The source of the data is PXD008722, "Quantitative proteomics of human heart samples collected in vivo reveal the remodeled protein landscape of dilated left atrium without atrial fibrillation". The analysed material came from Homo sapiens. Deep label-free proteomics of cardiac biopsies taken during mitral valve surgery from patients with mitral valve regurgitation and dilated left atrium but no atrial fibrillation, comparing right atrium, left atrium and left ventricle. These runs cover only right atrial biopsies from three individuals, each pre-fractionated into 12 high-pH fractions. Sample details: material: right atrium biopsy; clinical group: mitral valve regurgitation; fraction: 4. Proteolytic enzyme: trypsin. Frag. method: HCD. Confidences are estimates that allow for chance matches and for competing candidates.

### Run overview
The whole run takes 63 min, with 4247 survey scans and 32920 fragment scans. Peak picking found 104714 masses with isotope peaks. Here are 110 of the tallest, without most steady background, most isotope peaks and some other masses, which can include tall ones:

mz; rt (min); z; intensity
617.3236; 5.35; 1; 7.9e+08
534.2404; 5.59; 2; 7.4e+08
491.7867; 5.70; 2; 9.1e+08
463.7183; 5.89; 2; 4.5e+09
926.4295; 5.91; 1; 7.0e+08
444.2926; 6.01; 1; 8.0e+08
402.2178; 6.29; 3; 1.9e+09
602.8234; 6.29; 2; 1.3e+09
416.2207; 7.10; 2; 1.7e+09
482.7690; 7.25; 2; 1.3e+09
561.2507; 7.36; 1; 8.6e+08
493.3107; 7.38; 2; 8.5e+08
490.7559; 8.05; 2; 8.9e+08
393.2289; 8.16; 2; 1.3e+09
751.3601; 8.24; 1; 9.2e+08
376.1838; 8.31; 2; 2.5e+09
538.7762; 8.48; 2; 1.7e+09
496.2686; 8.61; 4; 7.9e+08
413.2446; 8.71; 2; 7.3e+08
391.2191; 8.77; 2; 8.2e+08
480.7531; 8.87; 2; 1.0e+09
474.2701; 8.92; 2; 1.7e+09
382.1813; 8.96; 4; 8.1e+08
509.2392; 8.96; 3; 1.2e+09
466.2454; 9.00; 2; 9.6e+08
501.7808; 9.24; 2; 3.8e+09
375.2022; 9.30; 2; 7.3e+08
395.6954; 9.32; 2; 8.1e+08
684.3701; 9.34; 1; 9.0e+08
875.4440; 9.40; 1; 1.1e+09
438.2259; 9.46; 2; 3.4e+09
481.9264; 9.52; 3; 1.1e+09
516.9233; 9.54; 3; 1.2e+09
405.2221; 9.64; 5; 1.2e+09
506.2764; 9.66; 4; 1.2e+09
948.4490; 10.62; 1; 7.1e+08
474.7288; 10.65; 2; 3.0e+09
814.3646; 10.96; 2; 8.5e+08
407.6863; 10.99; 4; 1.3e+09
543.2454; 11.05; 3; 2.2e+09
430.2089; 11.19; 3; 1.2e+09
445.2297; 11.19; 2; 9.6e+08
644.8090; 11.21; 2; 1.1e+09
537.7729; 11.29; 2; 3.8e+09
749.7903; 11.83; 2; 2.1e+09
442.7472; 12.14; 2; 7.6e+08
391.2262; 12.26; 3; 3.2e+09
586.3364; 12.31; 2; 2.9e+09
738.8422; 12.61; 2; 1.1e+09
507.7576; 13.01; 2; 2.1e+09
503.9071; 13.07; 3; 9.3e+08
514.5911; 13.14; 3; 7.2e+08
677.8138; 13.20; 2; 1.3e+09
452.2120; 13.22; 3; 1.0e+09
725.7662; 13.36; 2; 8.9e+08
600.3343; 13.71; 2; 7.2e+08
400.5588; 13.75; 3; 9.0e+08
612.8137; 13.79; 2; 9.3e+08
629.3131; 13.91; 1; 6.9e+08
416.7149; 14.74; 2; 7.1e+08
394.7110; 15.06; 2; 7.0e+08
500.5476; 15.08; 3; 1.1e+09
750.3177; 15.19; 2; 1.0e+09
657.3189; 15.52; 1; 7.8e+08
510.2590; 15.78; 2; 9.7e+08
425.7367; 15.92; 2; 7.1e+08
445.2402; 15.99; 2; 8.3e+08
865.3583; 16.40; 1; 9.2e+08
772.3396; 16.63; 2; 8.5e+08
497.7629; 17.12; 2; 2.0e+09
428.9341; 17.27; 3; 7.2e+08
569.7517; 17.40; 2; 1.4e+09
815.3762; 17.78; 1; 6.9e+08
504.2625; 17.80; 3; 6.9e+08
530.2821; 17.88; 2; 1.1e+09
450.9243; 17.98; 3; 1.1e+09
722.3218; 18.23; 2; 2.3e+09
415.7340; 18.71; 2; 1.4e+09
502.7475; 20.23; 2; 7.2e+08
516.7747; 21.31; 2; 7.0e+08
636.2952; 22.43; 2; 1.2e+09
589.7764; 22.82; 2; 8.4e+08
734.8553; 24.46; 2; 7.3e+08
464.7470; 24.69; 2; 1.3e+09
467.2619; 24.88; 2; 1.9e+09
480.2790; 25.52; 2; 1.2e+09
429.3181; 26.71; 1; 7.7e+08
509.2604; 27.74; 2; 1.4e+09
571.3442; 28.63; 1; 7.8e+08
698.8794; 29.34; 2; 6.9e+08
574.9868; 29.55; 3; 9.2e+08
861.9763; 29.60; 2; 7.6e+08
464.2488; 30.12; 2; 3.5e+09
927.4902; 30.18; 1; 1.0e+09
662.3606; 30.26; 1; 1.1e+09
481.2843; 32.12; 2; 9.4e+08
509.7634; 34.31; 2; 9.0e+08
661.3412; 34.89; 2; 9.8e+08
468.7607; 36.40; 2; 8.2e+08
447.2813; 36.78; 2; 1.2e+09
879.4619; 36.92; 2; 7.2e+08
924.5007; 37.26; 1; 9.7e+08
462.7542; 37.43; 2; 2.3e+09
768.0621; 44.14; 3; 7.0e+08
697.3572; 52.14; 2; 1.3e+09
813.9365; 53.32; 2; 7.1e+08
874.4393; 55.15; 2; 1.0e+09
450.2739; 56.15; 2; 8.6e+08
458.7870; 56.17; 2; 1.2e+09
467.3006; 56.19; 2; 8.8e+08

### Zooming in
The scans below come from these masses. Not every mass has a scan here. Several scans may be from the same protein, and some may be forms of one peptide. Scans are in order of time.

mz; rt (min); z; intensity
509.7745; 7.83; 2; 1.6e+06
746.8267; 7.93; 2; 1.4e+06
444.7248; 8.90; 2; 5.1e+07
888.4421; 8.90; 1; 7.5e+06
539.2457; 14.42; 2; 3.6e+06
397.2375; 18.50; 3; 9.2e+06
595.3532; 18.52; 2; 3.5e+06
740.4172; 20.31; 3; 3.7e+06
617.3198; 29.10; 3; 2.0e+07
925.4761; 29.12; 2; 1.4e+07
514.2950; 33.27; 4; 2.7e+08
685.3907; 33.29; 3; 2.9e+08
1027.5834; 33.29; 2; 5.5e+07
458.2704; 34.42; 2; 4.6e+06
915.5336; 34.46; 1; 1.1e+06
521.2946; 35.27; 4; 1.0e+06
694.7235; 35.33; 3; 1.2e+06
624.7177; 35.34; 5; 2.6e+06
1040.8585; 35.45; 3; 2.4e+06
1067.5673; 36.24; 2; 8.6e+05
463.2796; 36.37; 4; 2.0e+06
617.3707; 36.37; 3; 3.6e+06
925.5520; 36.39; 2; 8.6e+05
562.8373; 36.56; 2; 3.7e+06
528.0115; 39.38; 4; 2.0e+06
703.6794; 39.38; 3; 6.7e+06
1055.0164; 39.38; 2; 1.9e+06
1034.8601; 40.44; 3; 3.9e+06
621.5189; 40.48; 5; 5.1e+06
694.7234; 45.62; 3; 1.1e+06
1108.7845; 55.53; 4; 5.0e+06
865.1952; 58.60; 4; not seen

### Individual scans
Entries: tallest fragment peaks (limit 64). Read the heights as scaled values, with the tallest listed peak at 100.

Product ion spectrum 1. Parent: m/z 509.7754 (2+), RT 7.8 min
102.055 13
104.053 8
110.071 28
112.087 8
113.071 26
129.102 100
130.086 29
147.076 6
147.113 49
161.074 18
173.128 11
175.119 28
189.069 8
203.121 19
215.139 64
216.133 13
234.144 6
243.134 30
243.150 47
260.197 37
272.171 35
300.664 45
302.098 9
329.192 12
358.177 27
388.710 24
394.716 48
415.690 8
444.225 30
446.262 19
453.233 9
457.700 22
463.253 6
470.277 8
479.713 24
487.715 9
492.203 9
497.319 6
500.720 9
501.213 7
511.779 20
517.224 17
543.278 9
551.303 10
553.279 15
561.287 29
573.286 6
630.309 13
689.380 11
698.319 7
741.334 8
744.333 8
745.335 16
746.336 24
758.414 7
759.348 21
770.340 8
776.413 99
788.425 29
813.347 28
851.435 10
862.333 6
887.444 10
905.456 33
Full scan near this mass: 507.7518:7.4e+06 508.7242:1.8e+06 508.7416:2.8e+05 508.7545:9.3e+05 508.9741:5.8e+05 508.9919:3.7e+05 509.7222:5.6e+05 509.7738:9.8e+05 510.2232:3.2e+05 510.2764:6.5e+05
Best match: LESKDGEIK
Conf.: confident
Alternatives: none
Labelled peaks:
- Imm-E, 102.055
- y1-H2O, 129.102
- y1-NH3, 130.086
- y1, 147.113
- a2, 215.139
- b2, 243.134
- y2, 260.197
- internal DGE, 302.098
- y7++, 388.710
- y8-H2O++, 444.225
- y4, 446.262
- y8++, 453.233
- y5-H2O, 543.278
- y5, 561.287
- b5, 573.286
- b6, 630.309
- y6, 689.380
- b7-H2O, 741.334
- b7, 759.348
- y7, 776.413
- y8-H2O, 887.444
- y8, 905.456

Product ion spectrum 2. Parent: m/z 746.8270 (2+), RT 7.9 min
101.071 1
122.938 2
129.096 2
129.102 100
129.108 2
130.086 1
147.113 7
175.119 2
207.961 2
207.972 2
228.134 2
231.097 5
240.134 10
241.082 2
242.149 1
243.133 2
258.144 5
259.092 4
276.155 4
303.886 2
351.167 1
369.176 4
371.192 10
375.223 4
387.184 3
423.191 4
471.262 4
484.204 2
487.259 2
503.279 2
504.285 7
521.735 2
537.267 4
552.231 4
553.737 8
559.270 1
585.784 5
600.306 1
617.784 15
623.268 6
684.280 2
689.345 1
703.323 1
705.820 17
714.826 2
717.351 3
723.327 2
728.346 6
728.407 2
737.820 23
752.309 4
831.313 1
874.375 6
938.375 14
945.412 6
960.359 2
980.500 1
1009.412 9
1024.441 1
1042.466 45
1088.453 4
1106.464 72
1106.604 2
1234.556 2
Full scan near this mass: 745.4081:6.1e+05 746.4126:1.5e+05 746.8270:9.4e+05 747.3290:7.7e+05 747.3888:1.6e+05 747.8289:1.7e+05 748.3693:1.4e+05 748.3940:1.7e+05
Best match: EEKPAGEEAEM[Oxidation]EK
Conf.: confident
Alternatives: none
Labelled peaks:
- y1-H2O, 129.102
- y1-NH3, 130.086
- y1, 147.113
- a2, 231.097
- b2-H2O, 241.082
- y2-H2O, 258.144
- b2, 259.092
- y2, 276.155
- b3-H2O, 369.176
- b3, 387.184
- y3, 423.191
- internal PAGEE, 484.204
- y10-CH4SO++, 521.735
- b5-H2O, 537.267
- y4, 552.231
- y10++, 553.737
- y5-CH4SO, 559.270
- y11-CH4SO++, 585.784
- y11++, 617.784
- y5, 623.268
- p-CH4SO++, 714.826
- b7-H2O, 723.327
- p-H2O++, 737.820
- y6, 752.309
- y8-CH4SO, 874.375
- y8, 938.375
- y9-CH4SO, 945.412
- y9, 1009.412
- y10-CH4SO, 1042.466
- y10-H2O, 1088.453
- y10, 1106.464
- y11, 1234.556

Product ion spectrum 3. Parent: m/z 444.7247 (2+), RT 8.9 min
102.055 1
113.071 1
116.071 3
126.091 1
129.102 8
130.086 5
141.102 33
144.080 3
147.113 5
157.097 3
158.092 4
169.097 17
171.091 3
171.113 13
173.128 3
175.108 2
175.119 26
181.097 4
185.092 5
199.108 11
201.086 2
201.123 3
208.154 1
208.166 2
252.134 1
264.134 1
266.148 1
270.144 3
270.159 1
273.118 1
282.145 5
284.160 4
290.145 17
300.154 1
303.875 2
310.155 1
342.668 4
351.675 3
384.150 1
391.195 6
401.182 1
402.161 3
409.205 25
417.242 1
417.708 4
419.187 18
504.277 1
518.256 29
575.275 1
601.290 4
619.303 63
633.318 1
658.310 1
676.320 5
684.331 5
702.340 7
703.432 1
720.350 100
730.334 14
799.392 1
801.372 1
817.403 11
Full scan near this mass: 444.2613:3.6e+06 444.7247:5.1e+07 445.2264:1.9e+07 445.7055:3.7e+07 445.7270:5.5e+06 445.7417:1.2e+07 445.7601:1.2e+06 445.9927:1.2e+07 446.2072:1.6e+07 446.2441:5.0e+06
Best match: APTTVEDR
Conf.: confident
Alternatives: none
Labelled peaks:
- Imm-E, 102.055
- a2, 141.102
- y1-NH3, 158.092
- b2, 169.097
- internal PT-CO, 171.113
- internal TV-CO, 173.128
- y1, 175.119
- internal PT-H2O, 181.097
- internal PT, 199.108
- internal TV, 201.123
- b3-H2O, 252.134
- b3, 270.144
- y2-NH3, 273.118
- internal PTT-H2O, 282.145
- y2, 290.145
- internal PTT, 300.154
- y5++, 310.155
- y6-H2O++, 351.675
- y3-NH3, 402.161
- y7++, 409.205
- y3, 419.187
- y4, 518.256
- y5-H2O, 601.290
- y5, 619.303
- y6-H2O, 702.340
- y6, 720.350
- y7-H2O, 799.392
- y7, 817.403

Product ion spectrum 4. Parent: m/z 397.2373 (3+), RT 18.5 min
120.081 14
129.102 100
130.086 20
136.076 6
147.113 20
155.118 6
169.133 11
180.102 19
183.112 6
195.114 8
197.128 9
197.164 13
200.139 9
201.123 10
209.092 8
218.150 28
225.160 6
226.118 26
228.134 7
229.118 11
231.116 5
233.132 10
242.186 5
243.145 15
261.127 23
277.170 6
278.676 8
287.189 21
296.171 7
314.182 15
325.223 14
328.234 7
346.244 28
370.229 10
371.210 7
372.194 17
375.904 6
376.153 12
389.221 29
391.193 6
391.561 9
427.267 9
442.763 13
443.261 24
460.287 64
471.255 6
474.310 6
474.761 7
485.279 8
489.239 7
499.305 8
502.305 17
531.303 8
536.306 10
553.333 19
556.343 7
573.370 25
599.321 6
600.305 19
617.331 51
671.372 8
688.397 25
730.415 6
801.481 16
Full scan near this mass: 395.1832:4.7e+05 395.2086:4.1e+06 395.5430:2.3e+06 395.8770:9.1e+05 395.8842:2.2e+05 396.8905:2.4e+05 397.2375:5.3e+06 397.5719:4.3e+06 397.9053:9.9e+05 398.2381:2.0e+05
Best match: KLM[Oxidation]LDLNKAK
Conf.: confident
Alternatives: none
Labelled peaks:
- y1-H2O, 129.102
- y1-NH3, 130.086
- y1, 147.113
- b3++, 195.114
- y2-H2O, 200.139
- y2-NH3, 201.123
- y2, 218.150
- b2-NH3, 225.160
- internal LN, 228.134
- internal LD, 229.118
- internal LM[Oxidation]-CO, 233.132
- b2, 242.186
- b4-NH3++, 243.145
- internal LM[Oxidation], 261.127
- y5-NH3++, 278.676
- y5++, 287.189
- internal NKA, 314.182
- b3-CH4SO, 325.223
- y3-H2O, 328.234
- y3, 346.244
- b3-H2O, 371.210
- b3-NH3, 372.194
- p-CH4SO+++, 375.904
- internal M[Oxidation]LD, 376.153
- b3, 389.221
- p-NH3+++, 391.561
- internal LNKA, 427.267
- y8-CH4SO++, 442.763
- y4-NH3, 443.261
- y4, 460.287
- internal DLNK, 471.255
- a4, 474.310
- y8++, 474.761
- b4-NH3, 485.279
- internal LM[Oxidation]LD, 489.239
- y9-CH4SO++, 499.305
- b4, 502.305
- y9++, 531.303
- b5-CH4SO, 553.333
- y5-NH3, 556.343
- y5, 573.370
- b5-H2O, 599.321
- b5-NH3, 600.305
- b5, 617.331
- y6-NH3, 671.372
- y6, 688.397
- b6, 730.415
- y7, 801.481

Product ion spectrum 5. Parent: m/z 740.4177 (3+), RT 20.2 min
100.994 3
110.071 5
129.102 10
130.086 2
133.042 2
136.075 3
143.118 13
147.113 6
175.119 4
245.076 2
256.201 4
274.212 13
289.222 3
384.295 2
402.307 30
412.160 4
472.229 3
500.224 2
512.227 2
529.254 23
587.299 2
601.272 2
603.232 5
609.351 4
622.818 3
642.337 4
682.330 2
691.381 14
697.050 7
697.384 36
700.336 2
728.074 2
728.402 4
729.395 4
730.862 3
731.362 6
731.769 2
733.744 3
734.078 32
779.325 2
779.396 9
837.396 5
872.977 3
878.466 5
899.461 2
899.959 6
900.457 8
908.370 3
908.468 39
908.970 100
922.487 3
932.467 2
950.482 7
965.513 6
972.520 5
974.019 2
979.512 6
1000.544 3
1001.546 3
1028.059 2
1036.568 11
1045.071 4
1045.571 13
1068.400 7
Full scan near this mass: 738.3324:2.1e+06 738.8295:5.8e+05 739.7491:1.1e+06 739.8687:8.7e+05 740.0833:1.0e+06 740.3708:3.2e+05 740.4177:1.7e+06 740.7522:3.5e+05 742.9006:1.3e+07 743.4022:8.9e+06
Best match: unknown

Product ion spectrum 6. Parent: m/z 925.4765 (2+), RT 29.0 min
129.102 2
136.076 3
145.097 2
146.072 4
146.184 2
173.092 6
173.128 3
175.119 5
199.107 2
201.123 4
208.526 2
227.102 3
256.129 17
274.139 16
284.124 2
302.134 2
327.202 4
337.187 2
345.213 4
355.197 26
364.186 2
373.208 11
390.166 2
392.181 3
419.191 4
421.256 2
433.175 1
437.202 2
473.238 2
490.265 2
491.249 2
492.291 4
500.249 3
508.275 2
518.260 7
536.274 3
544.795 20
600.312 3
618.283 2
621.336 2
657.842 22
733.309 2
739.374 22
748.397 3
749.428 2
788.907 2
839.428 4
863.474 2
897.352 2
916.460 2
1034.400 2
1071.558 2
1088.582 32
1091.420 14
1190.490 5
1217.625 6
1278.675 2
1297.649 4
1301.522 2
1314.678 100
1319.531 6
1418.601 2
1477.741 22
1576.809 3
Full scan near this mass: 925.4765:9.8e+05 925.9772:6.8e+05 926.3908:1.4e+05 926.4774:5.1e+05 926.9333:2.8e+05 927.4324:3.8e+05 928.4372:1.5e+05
Best match: TATVYPEPQNKEAFVR
Conf.: confident
Alternatives: none
Labelled peaks:
- Imm-Y, 136.076
- a2, 145.097
- b2, 173.092
- internal TV-CO, 173.128
- y1, 175.119
- internal PE-CO, 199.107
- internal TV, 201.123
- internal PE, 227.102
- b3-H2O, 256.129
- b3, 274.139
- a4, 345.213
- b4-H2O, 355.197
- internal TVY, 364.186
- b4, 373.208
- internal YPE, 390.166
- y3, 421.256
- y4, 492.291
- internal QNKE, 500.249
- a5, 508.275
- b5-H2O, 518.260
- b5, 536.274
- y9++, 544.795
- y10-H2O++, 600.312
- y5, 621.336
- y11++, 657.842
- y12++, 739.374
- y6, 749.428
- y13++, 788.907
- y14++, 839.428
- y7, 863.474
- y9-NH3, 1071.558
- y9, 1088.582
- y10, 1217.625
- y11-NH3, 1297.649
- y11, 1314.678
- y12, 1477.741
- y13, 1576.809

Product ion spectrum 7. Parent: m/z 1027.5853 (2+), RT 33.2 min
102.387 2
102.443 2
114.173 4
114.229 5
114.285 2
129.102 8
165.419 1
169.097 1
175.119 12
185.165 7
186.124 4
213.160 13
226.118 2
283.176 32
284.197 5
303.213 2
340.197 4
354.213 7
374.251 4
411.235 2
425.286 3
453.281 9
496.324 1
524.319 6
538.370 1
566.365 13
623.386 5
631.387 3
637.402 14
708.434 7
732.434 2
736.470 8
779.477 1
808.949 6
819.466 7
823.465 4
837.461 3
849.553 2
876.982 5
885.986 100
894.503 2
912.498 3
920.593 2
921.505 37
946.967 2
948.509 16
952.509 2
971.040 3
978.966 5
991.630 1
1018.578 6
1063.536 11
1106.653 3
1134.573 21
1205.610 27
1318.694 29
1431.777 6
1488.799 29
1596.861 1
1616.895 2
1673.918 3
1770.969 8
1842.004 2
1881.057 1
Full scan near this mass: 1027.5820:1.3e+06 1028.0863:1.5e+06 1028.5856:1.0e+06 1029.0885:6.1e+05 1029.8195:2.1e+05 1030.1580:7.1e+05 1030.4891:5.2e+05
Best match: IVAPGKGILAADESTGSIAKR
Conf.: confident
Alternatives: none
Labelled peaks:
- internal AP, 169.097
- y1, 175.119
- a2, 185.165
- internal GK, 186.124
- b2, 213.160
- internal APG, 226.118
- internal PGK, 283.176
- b3, 284.197
- y2, 303.213
- internal PGKG, 340.197
- internal APGK, 354.213
- y3, 374.251
- internal PGKGI, 453.281
- a6, 538.370
- b6, 566.365
- b7, 623.386
- y6, 631.387
- y7, 732.434
- b8, 736.470
- y16++, 808.949
- y8, 819.466
- y17++, 837.461
- b9, 849.553
- y18-H2O++, 876.982
- y18++, 885.986
- y19-H2O++, 912.498
- b10, 920.593
- y19++, 921.505
- y9, 948.509
- y20++, 971.040
- b11, 991.630
- p-H2O++, 1018.578
- y10, 1063.536
- b12, 1106.653
- y11, 1134.573
- y12, 1205.610
- y13, 1318.694
- y14, 1431.777
- y15, 1488.799
- y16, 1616.895
- y17, 1673.918
- y18, 1770.969
- y19, 1842.004

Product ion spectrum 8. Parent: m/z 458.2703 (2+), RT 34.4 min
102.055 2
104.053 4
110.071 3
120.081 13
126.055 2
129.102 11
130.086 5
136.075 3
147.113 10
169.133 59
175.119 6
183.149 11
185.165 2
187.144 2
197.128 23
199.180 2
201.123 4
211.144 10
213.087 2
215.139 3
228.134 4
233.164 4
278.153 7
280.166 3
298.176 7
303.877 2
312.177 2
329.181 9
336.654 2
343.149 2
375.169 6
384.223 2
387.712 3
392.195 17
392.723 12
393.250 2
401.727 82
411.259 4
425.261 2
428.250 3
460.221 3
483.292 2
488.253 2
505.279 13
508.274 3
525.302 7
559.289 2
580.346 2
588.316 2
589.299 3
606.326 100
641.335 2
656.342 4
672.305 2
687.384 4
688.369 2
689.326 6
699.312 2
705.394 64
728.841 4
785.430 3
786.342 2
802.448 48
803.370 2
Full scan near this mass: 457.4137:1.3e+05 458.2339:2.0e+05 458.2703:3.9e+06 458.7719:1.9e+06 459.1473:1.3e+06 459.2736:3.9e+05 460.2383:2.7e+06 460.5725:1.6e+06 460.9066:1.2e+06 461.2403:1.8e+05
Best match: IPVTLNMK
Conf.: confident
Alternatives: none
Labelled peaks:
- Imm-M, 104.053
- y1-H2O, 129.102
- y1-NH3, 130.086
- y1, 147.113
- internal PV-CO, 169.133
- a2, 183.149
- internal TL-CO, 187.144
- internal PV, 197.128
- internal VT, 201.123
- b2, 211.144
- internal TL, 215.139
- internal LN, 228.134
- y2, 278.153
- internal PVT-H2O, 280.166
- internal PVT, 298.176
- internal TLN, 329.181
- y3-NH3, 375.169
- y3, 392.195
- y7-H2O++, 392.723
- b4-H2O, 393.250
- y7++, 401.727
- b4, 411.259
- internal VTLN, 428.250
- internal TLNM, 460.221
- y4-NH3, 488.253
- y4, 505.279
- internal PVTLN, 525.302
- y5-H2O, 588.316
- y5-NH3, 589.299
- y5, 606.326
- internal PVTLNM, 656.342
- y6-H2O, 687.384
- y6-NH3, 688.369
- y6, 705.394
- y7, 802.448

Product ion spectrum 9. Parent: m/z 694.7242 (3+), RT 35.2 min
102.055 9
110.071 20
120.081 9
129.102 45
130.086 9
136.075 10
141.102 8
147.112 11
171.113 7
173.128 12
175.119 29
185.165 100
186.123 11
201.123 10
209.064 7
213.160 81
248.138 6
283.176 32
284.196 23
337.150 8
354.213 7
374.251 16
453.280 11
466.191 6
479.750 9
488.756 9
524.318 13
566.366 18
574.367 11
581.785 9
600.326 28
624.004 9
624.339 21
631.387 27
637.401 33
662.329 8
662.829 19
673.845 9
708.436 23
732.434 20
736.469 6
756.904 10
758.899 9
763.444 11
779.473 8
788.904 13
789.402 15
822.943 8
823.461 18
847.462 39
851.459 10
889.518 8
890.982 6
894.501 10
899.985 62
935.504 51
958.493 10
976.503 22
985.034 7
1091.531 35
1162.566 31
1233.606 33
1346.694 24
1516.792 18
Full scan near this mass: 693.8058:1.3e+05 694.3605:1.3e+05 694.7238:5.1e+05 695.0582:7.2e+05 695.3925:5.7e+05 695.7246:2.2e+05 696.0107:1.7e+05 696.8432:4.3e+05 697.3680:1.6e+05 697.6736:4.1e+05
Against scan 7, the neutral mass is about 27.99 Da heavier. Recurring here: scan 7's b2, b3, b6, b8, y1, y3, y6 and y7. Shifted by that mass: scan 7's y8 to 847.462, y9 to 976.503, y10 to 1091.531, y11 to 1162.566, y12 to 1233.606.
Best match: IVAPGKGILAADES[Formyl]TGSIAKR
Conf.: fairly confident
Alternatives: none
Labelled peaks:
- Imm-E, 102.055
- internal VA, 171.113
- internal SI-CO, 173.128
- y1, 175.119
- a2, 185.165
- internal GK, 186.123
- internal SI, 201.123
- b2, 213.160
- internal PGK, 283.176
- b3, 284.196
- internal APGK, 354.213
- y3, 374.251
- internal PGKGI, 453.280
- y9-H2O++, 479.750
- y9++, 488.756
- b6, 566.366
- y5, 574.367
- y11++, 581.785
- y18+++, 600.326
- y19+++, 624.004
- y19+++ isotope, 624.339
- y6, 631.387
- y13++, 673.845
- y7, 732.434
- b8, 736.469
- y15++, 758.899
- y16++, 822.943
- y8, 847.462
- y17++, 851.459
- y18-H2O++, 890.982
- y18++, 899.985
- y19++, 935.504
- y9-H2O, 958.493
- y9, 976.503
- y20++, 985.034
- y10, 1091.531
- y11, 1162.566
- y12, 1233.606
- y13, 1346.694
- y15, 1516.792

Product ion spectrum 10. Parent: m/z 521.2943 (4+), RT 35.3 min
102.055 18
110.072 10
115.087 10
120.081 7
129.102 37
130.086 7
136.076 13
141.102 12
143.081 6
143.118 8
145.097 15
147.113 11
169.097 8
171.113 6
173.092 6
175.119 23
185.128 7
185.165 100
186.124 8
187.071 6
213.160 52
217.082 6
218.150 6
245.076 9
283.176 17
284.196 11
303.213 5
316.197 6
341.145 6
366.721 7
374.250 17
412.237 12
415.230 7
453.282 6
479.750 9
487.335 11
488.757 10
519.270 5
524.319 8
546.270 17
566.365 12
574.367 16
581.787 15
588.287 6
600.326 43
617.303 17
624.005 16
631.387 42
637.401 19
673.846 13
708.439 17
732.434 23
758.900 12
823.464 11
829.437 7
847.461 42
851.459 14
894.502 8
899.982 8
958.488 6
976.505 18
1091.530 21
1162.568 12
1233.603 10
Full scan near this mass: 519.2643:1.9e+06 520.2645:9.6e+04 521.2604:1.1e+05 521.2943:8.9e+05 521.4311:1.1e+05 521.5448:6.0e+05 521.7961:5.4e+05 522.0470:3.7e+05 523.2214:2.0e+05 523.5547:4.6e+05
Same neutral mass as scan 9, in a different charge state and at about the same time. The peaks in common include that scan's y11++, y12, y13++, y15++, y17++, y18++, y18+++ and y19+++.
Best match: IVAPGKGILAADES[Formyl]TGSIAKR
Conf.: fairly confident
Alternatives: none
Labelled peaks:
- Imm-E, 102.055
- internal AA-CO, 115.087
- internal AP-CO, 141.102
- internal AA, 143.081
- internal VA-CO, 143.118
- internal AP, 169.097
- internal VA, 171.113
- y1, 175.119
- internal LA, 185.128
- a2, 185.165
- internal GK, 186.124
- internal AD, 187.071
- b2, 213.160
- internal S[Formyl]T, 217.082
- internal DE, 245.076
- internal PGK, 283.176
- b3, 284.196
- y2, 303.213
- y6++, 316.197
- y7++, 366.721
- y3, 374.250
- y8-H2O++, 415.230
- internal PGKGI, 453.282
- y9-H2O++, 479.750
- y4, 487.335
- y9++, 488.757
- y10++, 546.270
- b6, 566.365
- y5, 574.367
- y11++, 581.787
- y18+++, 600.326
- y12++, 617.303
- y19+++, 624.005
- y6, 631.387
- y13++, 673.846
- y7, 732.434
- y15++, 758.900
- y8, 847.461
- y17++, 851.459
- y18++, 899.982
- y9-H2O, 958.488
- y9, 976.505
- y10, 1091.530
- y11, 1162.568
- y12, 1233.603

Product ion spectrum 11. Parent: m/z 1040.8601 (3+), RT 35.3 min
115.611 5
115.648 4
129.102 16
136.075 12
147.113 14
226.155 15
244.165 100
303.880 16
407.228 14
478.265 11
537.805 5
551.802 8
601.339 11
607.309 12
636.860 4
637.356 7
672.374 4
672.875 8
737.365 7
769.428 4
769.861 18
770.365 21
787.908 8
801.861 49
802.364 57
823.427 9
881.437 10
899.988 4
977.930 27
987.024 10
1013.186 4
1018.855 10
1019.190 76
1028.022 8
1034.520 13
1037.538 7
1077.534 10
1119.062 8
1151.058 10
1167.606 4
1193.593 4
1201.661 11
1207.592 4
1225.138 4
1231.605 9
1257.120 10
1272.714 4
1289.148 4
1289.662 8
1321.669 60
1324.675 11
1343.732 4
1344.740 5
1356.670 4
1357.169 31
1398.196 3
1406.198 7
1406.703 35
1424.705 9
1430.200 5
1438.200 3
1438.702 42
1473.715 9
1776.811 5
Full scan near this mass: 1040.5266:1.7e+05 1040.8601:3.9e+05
Best match: LRKEGGQYGLVAAC[Carbamidomethyl]AAGGQGHAM[Oxidation]IVEAYPK picked at isotope +2
Conf.: fairly confident
Alternatives: none
Labelled peaks:
- y1-H2O, 129.102
- Imm-Y, 136.075
- y1, 147.113
- y2-H2O, 226.155
- y2, 244.165
- y3, 407.228
- y4, 478.265
- b10++, 551.802
- b11++, 601.339
- y5, 607.309
- b12++, 636.860
- b12++ isotope, 637.356
- b13++, 672.374
- b13++ isotope, 672.875
- y14++, 737.365
- b7, 769.428
- b15++, 787.908
- b16++, 823.427
- p-CH4SO+++, 1018.855
- p-CH4SO+++ isotope, 1019.190
- p-NH3+++, 1034.520
- y9, 1037.538
- b11, 1201.661
- y11, 1231.605
- b12, 1272.714
- b13, 1343.732
- b13 isotope, 1344.740
- b27++, 1356.670
- b27++ isotope, 1357.169
- b28++, 1438.200
- b28++ isotope, 1438.702
- y14, 1473.715

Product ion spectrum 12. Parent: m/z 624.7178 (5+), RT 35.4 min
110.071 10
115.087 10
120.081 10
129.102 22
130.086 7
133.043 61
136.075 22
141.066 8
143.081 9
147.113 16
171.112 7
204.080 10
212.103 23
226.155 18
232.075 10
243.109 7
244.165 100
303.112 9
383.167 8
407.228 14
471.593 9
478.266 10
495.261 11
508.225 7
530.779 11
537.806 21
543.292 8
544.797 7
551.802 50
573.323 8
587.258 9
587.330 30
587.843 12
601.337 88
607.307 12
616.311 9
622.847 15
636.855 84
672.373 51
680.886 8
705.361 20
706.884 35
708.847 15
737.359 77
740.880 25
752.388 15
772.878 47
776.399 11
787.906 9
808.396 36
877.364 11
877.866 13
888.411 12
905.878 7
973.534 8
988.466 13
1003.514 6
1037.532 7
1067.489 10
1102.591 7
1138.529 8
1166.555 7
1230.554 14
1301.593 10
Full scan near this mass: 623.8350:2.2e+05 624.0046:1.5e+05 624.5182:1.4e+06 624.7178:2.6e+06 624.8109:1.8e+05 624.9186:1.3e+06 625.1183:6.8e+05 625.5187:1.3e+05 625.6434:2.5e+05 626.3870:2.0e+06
Best match: LRKEGGQYGLVAAC[Carbamidomethyl]AAGGQGHAM[Oxidation]IVEAYPK picked at isotope +1
Conf.: confident
Alternatives: none
Labelled peaks:
- Imm-H, 110.071
- internal AA-CO, 115.087
- y1-H2O, 129.102
- y1-NH3, 130.086
- Imm-C(cam), 133.043
- Imm-Y, 136.075
- internal AA, 143.081
- y1, 147.113
- internal GL, 171.112
- internal AC[Carbamidomethyl]-CO, 204.080
- y2-H2O, 226.155
- internal AC[Carbamidomethyl], 232.075
- internal GGQ, 243.109
- y2, 244.165
- internal AAC[Carbamidomethyl], 303.112
- y3, 407.228
- y4, 478.266
- b9++, 495.261
- b10-NH3++, 543.292
- b10++, 551.802
- b11++, 601.337
- y5, 607.307
- y11++, 616.311
- b12++, 636.855
- b13++, 672.373
- y14-CH4SO++, 705.361
- y13++, 708.847
- y14++, 737.359
- y15-CH4SO++, 740.880
- b14++, 752.388
- y15++, 772.878
- y16-CH4SO++, 776.399
- b15++, 787.906
- y16++, 808.396
- y17++, 888.411
- y9-CH4SO, 973.534
- y9, 1037.532
- b10, 1102.591
- y23-H2O++, 1166.555

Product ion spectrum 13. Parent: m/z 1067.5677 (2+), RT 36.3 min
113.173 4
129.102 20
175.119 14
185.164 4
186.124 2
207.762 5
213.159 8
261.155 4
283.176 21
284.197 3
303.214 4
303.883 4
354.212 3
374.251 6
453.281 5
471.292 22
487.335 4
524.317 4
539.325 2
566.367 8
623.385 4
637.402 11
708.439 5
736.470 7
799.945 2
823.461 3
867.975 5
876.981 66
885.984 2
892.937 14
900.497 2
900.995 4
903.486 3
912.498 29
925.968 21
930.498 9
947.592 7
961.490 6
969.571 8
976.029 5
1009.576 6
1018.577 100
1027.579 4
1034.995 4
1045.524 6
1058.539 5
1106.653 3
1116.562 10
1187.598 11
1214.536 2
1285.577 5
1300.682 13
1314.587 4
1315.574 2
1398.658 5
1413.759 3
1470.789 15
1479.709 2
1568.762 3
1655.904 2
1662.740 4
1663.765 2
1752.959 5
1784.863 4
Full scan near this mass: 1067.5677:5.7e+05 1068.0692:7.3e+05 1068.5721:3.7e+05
Against scan 7, the neutral mass is about 79.96 Da heavier. The peaks in common include scan 7's b3, b6, b7, b8, b12, y1, y2 and y3. Shifted by that mass, divided by the ion's charge: that scan's y11 to 1214.536, y12 to 1285.577, y13 to 1398.658, y15 to 1568.762, y18++ to 925.968.
Best match: IVAPGKGILAADES[Phospho]TGSIAKR
Conf.: tentative
Alternatives: IVAPGKGILAADESTGS[Phospho]IAKR (doubtful); IVAPGKGILAADEST[Phospho]GSIAKR (doubtful)
The doubt is over which residue is modified.
Labelled peaks, taking the likeliest candidate:
- y1, 175.119
- a2, 185.164
- internal GK, 186.124
- b2, 213.159
- internal PGK, 283.176
- b3, 284.197
- y2, 303.214
- internal APGK, 354.212
- y3, 374.251
- internal PGKGI, 453.281
- y4, 487.335
- b6, 566.367
- b7, 623.385
- b8, 736.470
- y16-H3PO4++, 799.945
- y18-H3PO4++, 876.981
- y19-H3PO4++, 912.498
- y18++, 925.968
- y9-H3PO4, 930.498
- y19++, 961.490
- p-H3PO4++, 1018.577
- y10-H3PO4, 1045.524
- b12, 1106.653
- y11-H3PO4, 1116.562
- y12-H3PO4, 1187.598
- y11, 1214.536
- y12, 1285.577
- y13-H3PO4, 1300.682
- y13, 1398.658
- y14-H3PO4, 1413.759
- y15-H3PO4, 1470.789
- y15, 1568.762
- y17-H3PO4, 1655.904
- y18-H3PO4, 1752.959

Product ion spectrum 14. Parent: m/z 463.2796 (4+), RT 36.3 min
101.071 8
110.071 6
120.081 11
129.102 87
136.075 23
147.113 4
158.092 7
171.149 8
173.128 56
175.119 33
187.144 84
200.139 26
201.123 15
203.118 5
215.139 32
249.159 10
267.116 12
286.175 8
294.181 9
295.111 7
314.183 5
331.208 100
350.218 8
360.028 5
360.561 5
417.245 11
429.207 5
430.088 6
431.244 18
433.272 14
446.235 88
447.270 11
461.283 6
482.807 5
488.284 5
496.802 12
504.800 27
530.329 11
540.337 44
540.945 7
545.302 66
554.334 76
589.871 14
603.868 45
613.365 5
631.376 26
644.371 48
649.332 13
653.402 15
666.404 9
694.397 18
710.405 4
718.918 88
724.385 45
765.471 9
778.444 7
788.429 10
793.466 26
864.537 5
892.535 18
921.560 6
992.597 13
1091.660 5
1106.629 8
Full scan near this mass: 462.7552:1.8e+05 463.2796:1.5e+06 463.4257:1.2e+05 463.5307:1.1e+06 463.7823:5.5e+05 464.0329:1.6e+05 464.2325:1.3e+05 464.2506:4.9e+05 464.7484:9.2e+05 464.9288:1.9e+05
Best match: TLAKPNIRNVVVVDGVR
Conf.: confident
Alternatives: none
Labelled peaks:
- y1-NH3, 158.092
- y1, 175.119
- a2, 187.144
- internal AK, 200.139
- b2, 215.139
- b3, 286.175
- y3-NH3, 314.183
- y3, 331.208
- y4-NH3, 429.207
- y4, 446.235
- b9++, 504.800
- y5, 545.302
- b10++, 554.334
- b11++, 603.868
- y11++, 613.365
- y6, 644.371
- b12++, 653.402
- internal PNIRNV, 694.397
- y13-NH3++, 710.405
- y13++, 718.918

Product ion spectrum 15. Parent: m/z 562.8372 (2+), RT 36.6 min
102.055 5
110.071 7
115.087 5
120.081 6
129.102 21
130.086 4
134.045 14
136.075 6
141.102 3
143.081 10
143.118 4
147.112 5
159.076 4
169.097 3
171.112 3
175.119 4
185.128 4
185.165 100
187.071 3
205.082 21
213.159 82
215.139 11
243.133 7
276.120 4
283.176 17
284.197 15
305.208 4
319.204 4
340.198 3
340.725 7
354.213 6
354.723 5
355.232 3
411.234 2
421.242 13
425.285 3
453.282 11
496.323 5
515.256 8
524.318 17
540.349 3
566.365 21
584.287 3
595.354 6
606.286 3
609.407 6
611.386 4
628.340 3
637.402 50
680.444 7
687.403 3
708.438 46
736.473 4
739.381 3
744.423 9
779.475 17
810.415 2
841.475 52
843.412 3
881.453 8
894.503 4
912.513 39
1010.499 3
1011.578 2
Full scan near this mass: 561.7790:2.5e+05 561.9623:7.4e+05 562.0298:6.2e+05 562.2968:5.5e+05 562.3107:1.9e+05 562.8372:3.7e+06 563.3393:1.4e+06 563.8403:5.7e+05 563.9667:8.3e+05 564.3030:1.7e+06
Compared with scan 7, this peptide measures about 929.50 Da lighter. The peaks in common include scan 7's b2, b3, b6 and b8. Shifted by that mass: scan 7's y10 to 134.045 (y1 here), y11 to 205.082 (y2 here), y12 to 276.120 (y3 here), y16 to 687.403 (y7 here), y17 to 744.423 (y8 here).
Best match: IVAPGKGILAAD
Conf.: confident
Alternatives: none
Labelled peaks:
- internal AA-CO, 115.087
- y1, 134.045
- internal AP-CO, 141.102
- internal AA, 143.081
- internal VA-CO, 143.118
- internal AP, 169.097
- internal VA, 171.112
- internal LA, 185.128
- a2, 185.165
- y2-H2O, 187.071
- y2, 205.082
- b2, 213.159
- y3, 276.120
- internal PGK, 283.176
- b3, 284.197
- internal PGKG, 340.198
- internal APGK, 354.213
- internal GILA, 355.232
- y9++, 421.242
- b9++, 425.285
- internal PGKGI, 453.282
- b11++, 496.323
- b6, 566.365
- y7, 687.403
- b8, 736.473
- y8, 744.423
- y9, 841.475
- y10-H2O, 894.503
- y10, 912.513
- y11, 1011.578

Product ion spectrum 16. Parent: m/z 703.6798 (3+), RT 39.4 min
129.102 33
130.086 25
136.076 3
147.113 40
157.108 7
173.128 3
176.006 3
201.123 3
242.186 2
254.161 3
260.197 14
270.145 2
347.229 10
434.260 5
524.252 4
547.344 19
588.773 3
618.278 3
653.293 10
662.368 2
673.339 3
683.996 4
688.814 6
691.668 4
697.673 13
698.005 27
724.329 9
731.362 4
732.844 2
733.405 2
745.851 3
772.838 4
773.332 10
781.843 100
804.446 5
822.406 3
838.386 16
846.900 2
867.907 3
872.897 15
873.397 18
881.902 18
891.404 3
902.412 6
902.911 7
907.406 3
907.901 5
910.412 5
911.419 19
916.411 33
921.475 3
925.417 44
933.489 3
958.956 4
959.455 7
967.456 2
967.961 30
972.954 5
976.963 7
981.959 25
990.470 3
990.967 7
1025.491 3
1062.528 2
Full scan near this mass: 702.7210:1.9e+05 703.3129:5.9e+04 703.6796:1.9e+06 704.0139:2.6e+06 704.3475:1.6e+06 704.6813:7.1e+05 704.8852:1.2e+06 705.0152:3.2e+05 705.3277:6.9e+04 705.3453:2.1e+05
Best match: RPGC[Carbamidomethyl]FLC[Carbamidomethyl]REEAADLSSLK
Conf.: confident
Alternatives: none
Labelled peaks:
- y1-H2O, 129.102
- y1-NH3, 130.086
- y1, 147.113
- internal LS-CO, 173.128
- internal LS, 201.123
- y2-H2O, 242.186
- b2, 254.161
- y2, 260.197
- y3, 347.229
- y4, 434.260
- b8++, 524.252
- y5, 547.344
- b9++, 588.773
- b5, 618.278
- b10++, 653.293
- y6, 662.368
- b11++, 688.814
- p-H2O+++, 697.673
- p-NH3+++, 698.005
- b12++, 724.329
- b6, 731.362
- y7, 733.405
- b13-H2O++, 772.838
- b13-NH3++, 773.332
- b13++, 781.843
- y8, 804.446
- b14++, 838.386
- b15-H2O++, 872.897
- b15-H2O++ isotope, 873.397
- b15++, 881.902
- b16-H2O++, 916.411
- b16++, 925.417
- y9, 933.489
- y17-H2O++, 967.961
- b17-H2O++, 972.954
- y17++, 976.963
- b17++, 981.959
- y10, 1062.528

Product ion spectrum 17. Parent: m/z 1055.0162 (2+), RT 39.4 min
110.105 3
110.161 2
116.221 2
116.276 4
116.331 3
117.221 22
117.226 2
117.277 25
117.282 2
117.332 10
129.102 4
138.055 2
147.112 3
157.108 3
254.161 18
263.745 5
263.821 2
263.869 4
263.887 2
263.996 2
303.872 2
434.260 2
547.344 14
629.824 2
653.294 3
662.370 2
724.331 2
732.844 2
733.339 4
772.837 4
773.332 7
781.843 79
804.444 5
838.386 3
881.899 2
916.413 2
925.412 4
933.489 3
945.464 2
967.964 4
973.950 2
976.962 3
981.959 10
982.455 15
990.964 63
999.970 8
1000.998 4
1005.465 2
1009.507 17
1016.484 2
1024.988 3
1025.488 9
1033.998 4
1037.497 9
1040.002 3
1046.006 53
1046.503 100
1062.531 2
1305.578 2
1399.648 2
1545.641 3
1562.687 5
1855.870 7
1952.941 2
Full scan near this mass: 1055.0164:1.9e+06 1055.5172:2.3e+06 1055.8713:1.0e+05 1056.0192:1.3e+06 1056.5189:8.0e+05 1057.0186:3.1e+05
The same neutral mass as scan 16, in a different charge state and at about the same time. Shared peaks include scan 16's y1, y4, y5, y6, y8, y9, y10 and y17++.
Best match: RPGC[Carbamidomethyl]FLC[Carbamidomethyl]REEAADLSSLK
Conf.: confident
Alternatives: none
Labelled peaks:
- y1-H2O, 129.102
- y1, 147.112
- b2, 254.161
- y4, 434.260
- y5, 547.344
- b10++, 653.294
- y6, 662.370
- b12++, 724.331
- b13-H2O++, 772.837
- b13-NH3++, 773.332
- b13++, 781.843
- y8, 804.444
- b14++, 838.386
- b15++, 881.899
- b16-H2O++, 916.413
- b16++, 925.412
- y9, 933.489
- y17-H2O++, 967.964
- y17++, 976.962
- b17++, 981.959
- b17++ isotope, 982.455
- p-H2O++, 1046.006
- p-NH3++, 1046.503
- y10, 1062.531
- b10, 1305.578
- b13-NH3, 1545.641
- b13, 1562.687
- y16, 1855.870

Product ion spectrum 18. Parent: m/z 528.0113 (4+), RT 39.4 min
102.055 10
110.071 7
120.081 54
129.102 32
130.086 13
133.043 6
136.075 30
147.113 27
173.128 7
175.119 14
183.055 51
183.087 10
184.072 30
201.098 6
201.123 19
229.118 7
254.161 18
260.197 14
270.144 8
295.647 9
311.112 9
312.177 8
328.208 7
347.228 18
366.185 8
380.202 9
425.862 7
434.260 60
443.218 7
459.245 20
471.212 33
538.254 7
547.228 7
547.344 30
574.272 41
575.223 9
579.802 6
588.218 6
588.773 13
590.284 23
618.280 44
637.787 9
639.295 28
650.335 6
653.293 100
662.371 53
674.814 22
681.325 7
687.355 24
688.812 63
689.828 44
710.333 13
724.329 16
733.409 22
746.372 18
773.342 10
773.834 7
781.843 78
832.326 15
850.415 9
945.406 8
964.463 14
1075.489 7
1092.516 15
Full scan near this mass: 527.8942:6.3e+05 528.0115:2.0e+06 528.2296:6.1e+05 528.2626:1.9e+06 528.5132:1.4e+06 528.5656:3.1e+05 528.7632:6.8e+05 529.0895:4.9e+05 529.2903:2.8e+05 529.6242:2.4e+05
The same neutral mass as scan 16, at another charge and at about the same time. Shared peaks include scan 16's b13++, y1, y2, y3, y4, y5, y6 and y7.
Best match: RPGC[Carbamidomethyl]FLC[Carbamidomethyl]REEAADLSSLK
Conf.: confident
Alternatives: none
Labelled peaks:
- Imm-E, 102.055
- Imm-F, 120.081
- y1-H2O, 129.102
- y1-NH3, 130.086
- Imm-C(cam), 133.043
- y1, 147.113
- internal LS-CO, 173.128
- internal LS, 201.123
- internal DL, 229.118
- b2, 254.161
- y2, 260.197
- y3, 347.228
- b6++, 366.185
- y4, 434.260
- a4, 443.218
- b4, 471.212
- y5, 547.344
- internal C[Carbamidomethyl]REE, 575.223
- b9++, 588.773
- a5, 590.284
- b5, 618.280
- b10++, 653.293
- y6, 662.371
- y12-NH3++, 681.325
- b11++, 688.812
- y12++, 689.828
- b12++, 724.329
- y7, 733.409
- y13++, 746.372
- b13++, 781.843

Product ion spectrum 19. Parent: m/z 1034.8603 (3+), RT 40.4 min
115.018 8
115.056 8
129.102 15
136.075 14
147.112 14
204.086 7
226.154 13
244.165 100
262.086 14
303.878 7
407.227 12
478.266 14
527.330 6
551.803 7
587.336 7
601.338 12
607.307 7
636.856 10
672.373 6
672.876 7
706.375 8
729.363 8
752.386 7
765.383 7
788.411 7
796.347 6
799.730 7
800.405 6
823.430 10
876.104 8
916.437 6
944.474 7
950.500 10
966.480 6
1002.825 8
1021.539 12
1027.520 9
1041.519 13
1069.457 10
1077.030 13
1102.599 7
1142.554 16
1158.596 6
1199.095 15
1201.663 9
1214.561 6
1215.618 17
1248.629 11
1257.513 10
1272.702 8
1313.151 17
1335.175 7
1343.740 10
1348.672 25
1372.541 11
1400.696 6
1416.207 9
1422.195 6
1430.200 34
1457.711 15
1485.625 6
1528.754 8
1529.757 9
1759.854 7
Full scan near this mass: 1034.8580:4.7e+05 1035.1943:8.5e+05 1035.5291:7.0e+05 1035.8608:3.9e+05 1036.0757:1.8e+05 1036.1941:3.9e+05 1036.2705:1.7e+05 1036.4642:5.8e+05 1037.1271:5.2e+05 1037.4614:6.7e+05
Best match: LRKEGGQYGLVAAC[Carbamidomethyl]AAGGQGHAMIVEAYPK
Conf.: confident
Alternatives: none
Labelled peaks:
- y1-H2O, 129.102
- Imm-Y, 136.075
- y1, 147.112
- y2-H2O, 226.154
- y2, 244.165
- y3, 407.227
- y4, 478.266
- b4, 527.330
- b10++, 551.803
- b11++, 601.338
- y5, 607.307
- b12++, 636.856
- b13++, 672.373
- b13++ isotope, 672.876
- y6, 706.375
- y14++, 729.363
- b14++, 752.386
- y16++, 800.405
- b16++, 823.430
- b19++, 944.474
- y8, 950.500
- y9, 1021.539
- b21++, 1041.519
- b22++, 1077.030
- b10, 1102.599
- b23++, 1142.554
- y10, 1158.596
- b24++, 1199.095
- b11, 1201.663
- y11, 1215.618
- b25++, 1248.629
- b12, 1272.702
- b26++, 1313.151
- b13, 1343.740
- b27++, 1348.672
- y13, 1400.696
- b28++, 1430.200
- y14, 1457.711
- y15, 1528.754
- y15 isotope, 1529.757

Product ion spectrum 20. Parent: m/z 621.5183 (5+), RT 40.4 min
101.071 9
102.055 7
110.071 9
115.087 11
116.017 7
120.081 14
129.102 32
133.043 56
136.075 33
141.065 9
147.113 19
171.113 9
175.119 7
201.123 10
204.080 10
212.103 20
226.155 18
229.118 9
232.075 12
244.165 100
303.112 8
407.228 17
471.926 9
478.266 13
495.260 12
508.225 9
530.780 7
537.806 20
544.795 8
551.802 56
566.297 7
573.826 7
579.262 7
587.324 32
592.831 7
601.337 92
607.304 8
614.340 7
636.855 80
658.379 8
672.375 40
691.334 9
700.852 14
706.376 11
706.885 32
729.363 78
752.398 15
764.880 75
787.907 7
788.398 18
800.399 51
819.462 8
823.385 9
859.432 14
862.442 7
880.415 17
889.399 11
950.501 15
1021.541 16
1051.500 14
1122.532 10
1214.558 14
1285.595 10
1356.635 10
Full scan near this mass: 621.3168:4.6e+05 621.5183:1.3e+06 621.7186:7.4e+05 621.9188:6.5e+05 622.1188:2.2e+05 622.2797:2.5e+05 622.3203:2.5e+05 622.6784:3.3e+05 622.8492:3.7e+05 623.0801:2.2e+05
Best match: LRKEGGQYGLVAAC[Carbamidomethyl]AAGGQGHAMIVEAYPK picked at isotope +1
Conf.: confident
Alternatives: none
Labelled peaks:
- Imm-Q, 101.071
- Imm-E, 102.055
- Imm-H, 110.071
- y1-H2O, 129.102
- Imm-C(cam), 133.043
- Imm-Y, 136.075
- y1, 147.113
- internal GL, 171.113
- internal VE-CO, 201.123
- internal AC[Carbamidomethyl]-CO, 204.080
- y2-H2O, 226.155
- internal VE, 229.118
- internal AC[Carbamidomethyl], 232.075
- y2, 244.165
- internal AAC[Carbamidomethyl], 303.112
- y3, 407.228
- y4, 478.266
- b9++, 495.260
- b10++, 551.802
- b11++, 601.337
- y5, 607.304
- b12++, 636.855
- b13++, 672.375
- y13++, 700.852
- y6, 706.376
- y14++, 729.363
- y15++, 764.880
- b15++, 787.907
- y16++, 800.399
- y7, 819.462
- y17++, 880.415
- y8, 950.501
- y9, 1021.541

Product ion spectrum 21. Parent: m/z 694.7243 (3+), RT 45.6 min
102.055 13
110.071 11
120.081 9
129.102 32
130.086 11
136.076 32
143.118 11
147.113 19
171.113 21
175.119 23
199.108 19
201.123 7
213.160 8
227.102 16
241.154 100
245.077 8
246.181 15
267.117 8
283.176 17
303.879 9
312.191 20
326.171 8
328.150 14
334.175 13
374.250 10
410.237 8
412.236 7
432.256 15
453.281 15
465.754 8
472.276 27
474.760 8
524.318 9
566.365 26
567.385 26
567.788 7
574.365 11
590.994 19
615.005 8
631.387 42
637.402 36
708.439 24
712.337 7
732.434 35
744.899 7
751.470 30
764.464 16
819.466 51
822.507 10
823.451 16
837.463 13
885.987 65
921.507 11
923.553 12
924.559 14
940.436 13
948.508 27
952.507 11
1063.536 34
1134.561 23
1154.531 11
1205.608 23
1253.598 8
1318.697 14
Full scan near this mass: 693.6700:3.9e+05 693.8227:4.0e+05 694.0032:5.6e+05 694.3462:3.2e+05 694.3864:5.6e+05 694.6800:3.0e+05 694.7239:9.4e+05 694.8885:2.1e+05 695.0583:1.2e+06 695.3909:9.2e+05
Same precursor as scan 9, but 10 min later. A modification may sit on another residue here, which would move the fragments between the two sites. The peaks in common include that scan's y1, y3, y5, y6 and y7.
Best match: [Formyl]-IVAPGKGILAADESTGSIAKR
Conf.: fairly confident
Alternatives: none
Labelled peaks:
- Imm-E, 102.055
- internal VA-CO, 143.118
- internal VA, 171.113
- y1, 175.119
- internal SI, 201.123
- a2, 213.160
- b2, 241.154
- internal DE, 245.077
- internal PGK, 283.176
- b3, 312.191
- y3, 374.250
- y8++, 410.237
- internal PGKGI, 453.281
- y9-H2O++, 465.754
- y9++, 474.760
- internal PGKGIL, 566.365
- y11++, 567.788
- y5, 574.365
- y18+++, 590.994
- y6, 631.387
- y7, 732.434
- y15++, 744.899
- b8, 764.464
- y8, 819.466
- y17++, 837.463
- y18++, 885.987
- y19++, 921.507
- y9, 948.508
- y10, 1063.536
- y12, 1205.608
- y13, 1318.697

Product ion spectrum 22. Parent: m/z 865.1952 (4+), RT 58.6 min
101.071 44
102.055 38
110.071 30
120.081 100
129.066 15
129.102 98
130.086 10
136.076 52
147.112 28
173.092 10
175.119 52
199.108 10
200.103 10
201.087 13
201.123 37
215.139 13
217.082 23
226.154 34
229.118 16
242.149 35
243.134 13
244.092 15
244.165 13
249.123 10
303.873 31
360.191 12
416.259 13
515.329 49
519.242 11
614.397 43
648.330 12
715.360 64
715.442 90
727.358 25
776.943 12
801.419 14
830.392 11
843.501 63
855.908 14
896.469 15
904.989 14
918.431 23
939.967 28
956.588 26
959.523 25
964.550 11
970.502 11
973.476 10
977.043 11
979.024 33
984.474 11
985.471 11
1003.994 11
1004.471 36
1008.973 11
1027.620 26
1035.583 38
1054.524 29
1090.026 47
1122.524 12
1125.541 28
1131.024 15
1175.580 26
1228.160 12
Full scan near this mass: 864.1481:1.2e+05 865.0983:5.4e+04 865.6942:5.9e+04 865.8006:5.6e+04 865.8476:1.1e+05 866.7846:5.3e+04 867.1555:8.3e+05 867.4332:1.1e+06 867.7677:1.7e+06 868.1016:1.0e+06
Best match: YTLEQALLSASQEIEM[Oxidation]HADNPAAIQTVVLQR picked at isotope +2
Conf.: fairly confident
Alternatives: none
Labelled peaks:
- Imm-Q, 101.071
- Imm-E, 102.055
- Imm-H, 110.071
- Imm-Y, 136.076
- y1, 175.119
- b3-H2O, 360.191
- y3, 416.259
- y4, 515.329
- y5, 614.397
- y6, 715.442
- b7-H2O, 801.419
- y7, 843.501
- y8, 956.588
- y9, 1027.620
- b20-NH3++, 1122.524
- b20++, 1131.024

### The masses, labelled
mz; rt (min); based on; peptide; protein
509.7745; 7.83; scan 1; LESKDGEIK; SGCD (or a close relative)
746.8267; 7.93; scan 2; EEKPAGEEAEM[Oxidation]EK; RCSD1
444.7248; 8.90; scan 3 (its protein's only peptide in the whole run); APTTVEDR; GORASP2 (rests on one peptide)
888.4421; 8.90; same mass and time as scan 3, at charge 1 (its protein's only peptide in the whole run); APTTVEDR; GORASP2 (rests on one peptide)
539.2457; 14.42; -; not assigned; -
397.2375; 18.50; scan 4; KLM[Oxidation]LDLNKAK; HADHB
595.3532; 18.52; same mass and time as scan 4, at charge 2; KLM[Oxidation]LDLNKAK; HADHB
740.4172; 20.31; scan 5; not assigned; -
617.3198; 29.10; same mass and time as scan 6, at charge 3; TATVYPEPQNKEAFVR; ME1
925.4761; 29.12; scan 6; TATVYPEPQNKEAFVR; ME1
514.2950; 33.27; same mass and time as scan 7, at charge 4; IVAPGKGILAADESTGSIAKR; ALDOA
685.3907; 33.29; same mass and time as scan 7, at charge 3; IVAPGKGILAADESTGSIAKR; ALDOA
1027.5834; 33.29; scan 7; IVAPGKGILAADESTGSIAKR; ALDOA
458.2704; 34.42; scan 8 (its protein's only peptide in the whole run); IPVTLNMK; LYPLA2 (rests on one peptide)
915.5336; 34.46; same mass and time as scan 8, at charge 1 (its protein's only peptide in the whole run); IPVTLNMK; LYPLA2 (rests on one peptide)
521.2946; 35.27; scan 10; IVAPGKGILAADES[Formyl]TGSIAKR; ALDOA
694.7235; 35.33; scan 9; IVAPGKGILAADES[Formyl]TGSIAKR; ALDOA
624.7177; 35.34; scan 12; LRKEGGQYGLVAAC[Carbamidomethyl]AAGGQGHAM[Oxidation]IVEAYPK picked at isotope +1; HADHB
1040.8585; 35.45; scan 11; LRKEGGQYGLVAAC[Carbamidomethyl]AAGGQGHAM[Oxidation]IVEAYPK picked at isotope +2; HADHB
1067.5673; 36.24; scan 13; IVAPGKGILAADES[Phospho]TGSIAKR (site uncertain); ALDOA
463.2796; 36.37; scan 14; TLAKPNIRNVVVVDGVR; HADHB
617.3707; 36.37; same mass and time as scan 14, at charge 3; TLAKPNIRNVVVVDGVR; HADHB
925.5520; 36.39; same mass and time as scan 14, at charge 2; TLAKPNIRNVVVVDGVR; HADHB
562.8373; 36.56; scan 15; IVAPGKGILAAD; ALDOA (or a close relative)
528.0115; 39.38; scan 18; RPGC[Carbamidomethyl]FLC[Carbamidomethyl]REEAADLSSLK; PRXL2A
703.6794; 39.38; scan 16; RPGC[Carbamidomethyl]FLC[Carbamidomethyl]REEAADLSSLK; PRXL2A
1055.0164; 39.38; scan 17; RPGC[Carbamidomethyl]FLC[Carbamidomethyl]REEAADLSSLK; PRXL2A
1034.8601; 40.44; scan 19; LRKEGGQYGLVAAC[Carbamidomethyl]AAGGQGHAMIVEAYPK; HADHB
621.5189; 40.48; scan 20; LRKEGGQYGLVAAC[Carbamidomethyl]AAGGQGHAMIVEAYPK picked at isotope +1; HADHB
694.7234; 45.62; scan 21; [Formyl]-IVAPGKGILAADESTGSIAKR; ALDOA
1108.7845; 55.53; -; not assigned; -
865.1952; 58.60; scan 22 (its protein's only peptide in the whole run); YTLEQALLSASQEIEM[Oxidation]HADNPAAIQTVVLQR picked at isotope +2; PLEKHA5 (rests on one peptide)

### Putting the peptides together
- Scans 4, 11, 12, 14, 19 and 20: 3 peptides of Trifunctional enzyme subunit beta, mitochondrial (HADHB, P55084). These scans cover residues 45-61, 181-190 and 445-474 of its 474 residues.
- Scans 7, 9, 10, 13, 15 and 21: 2 peptides of Fructose-bisphosphate aldolase A (ALDOA, P04075). These scans cover residues 23-43 of its 364 residues. 1 of the peptides could also come from a close relative.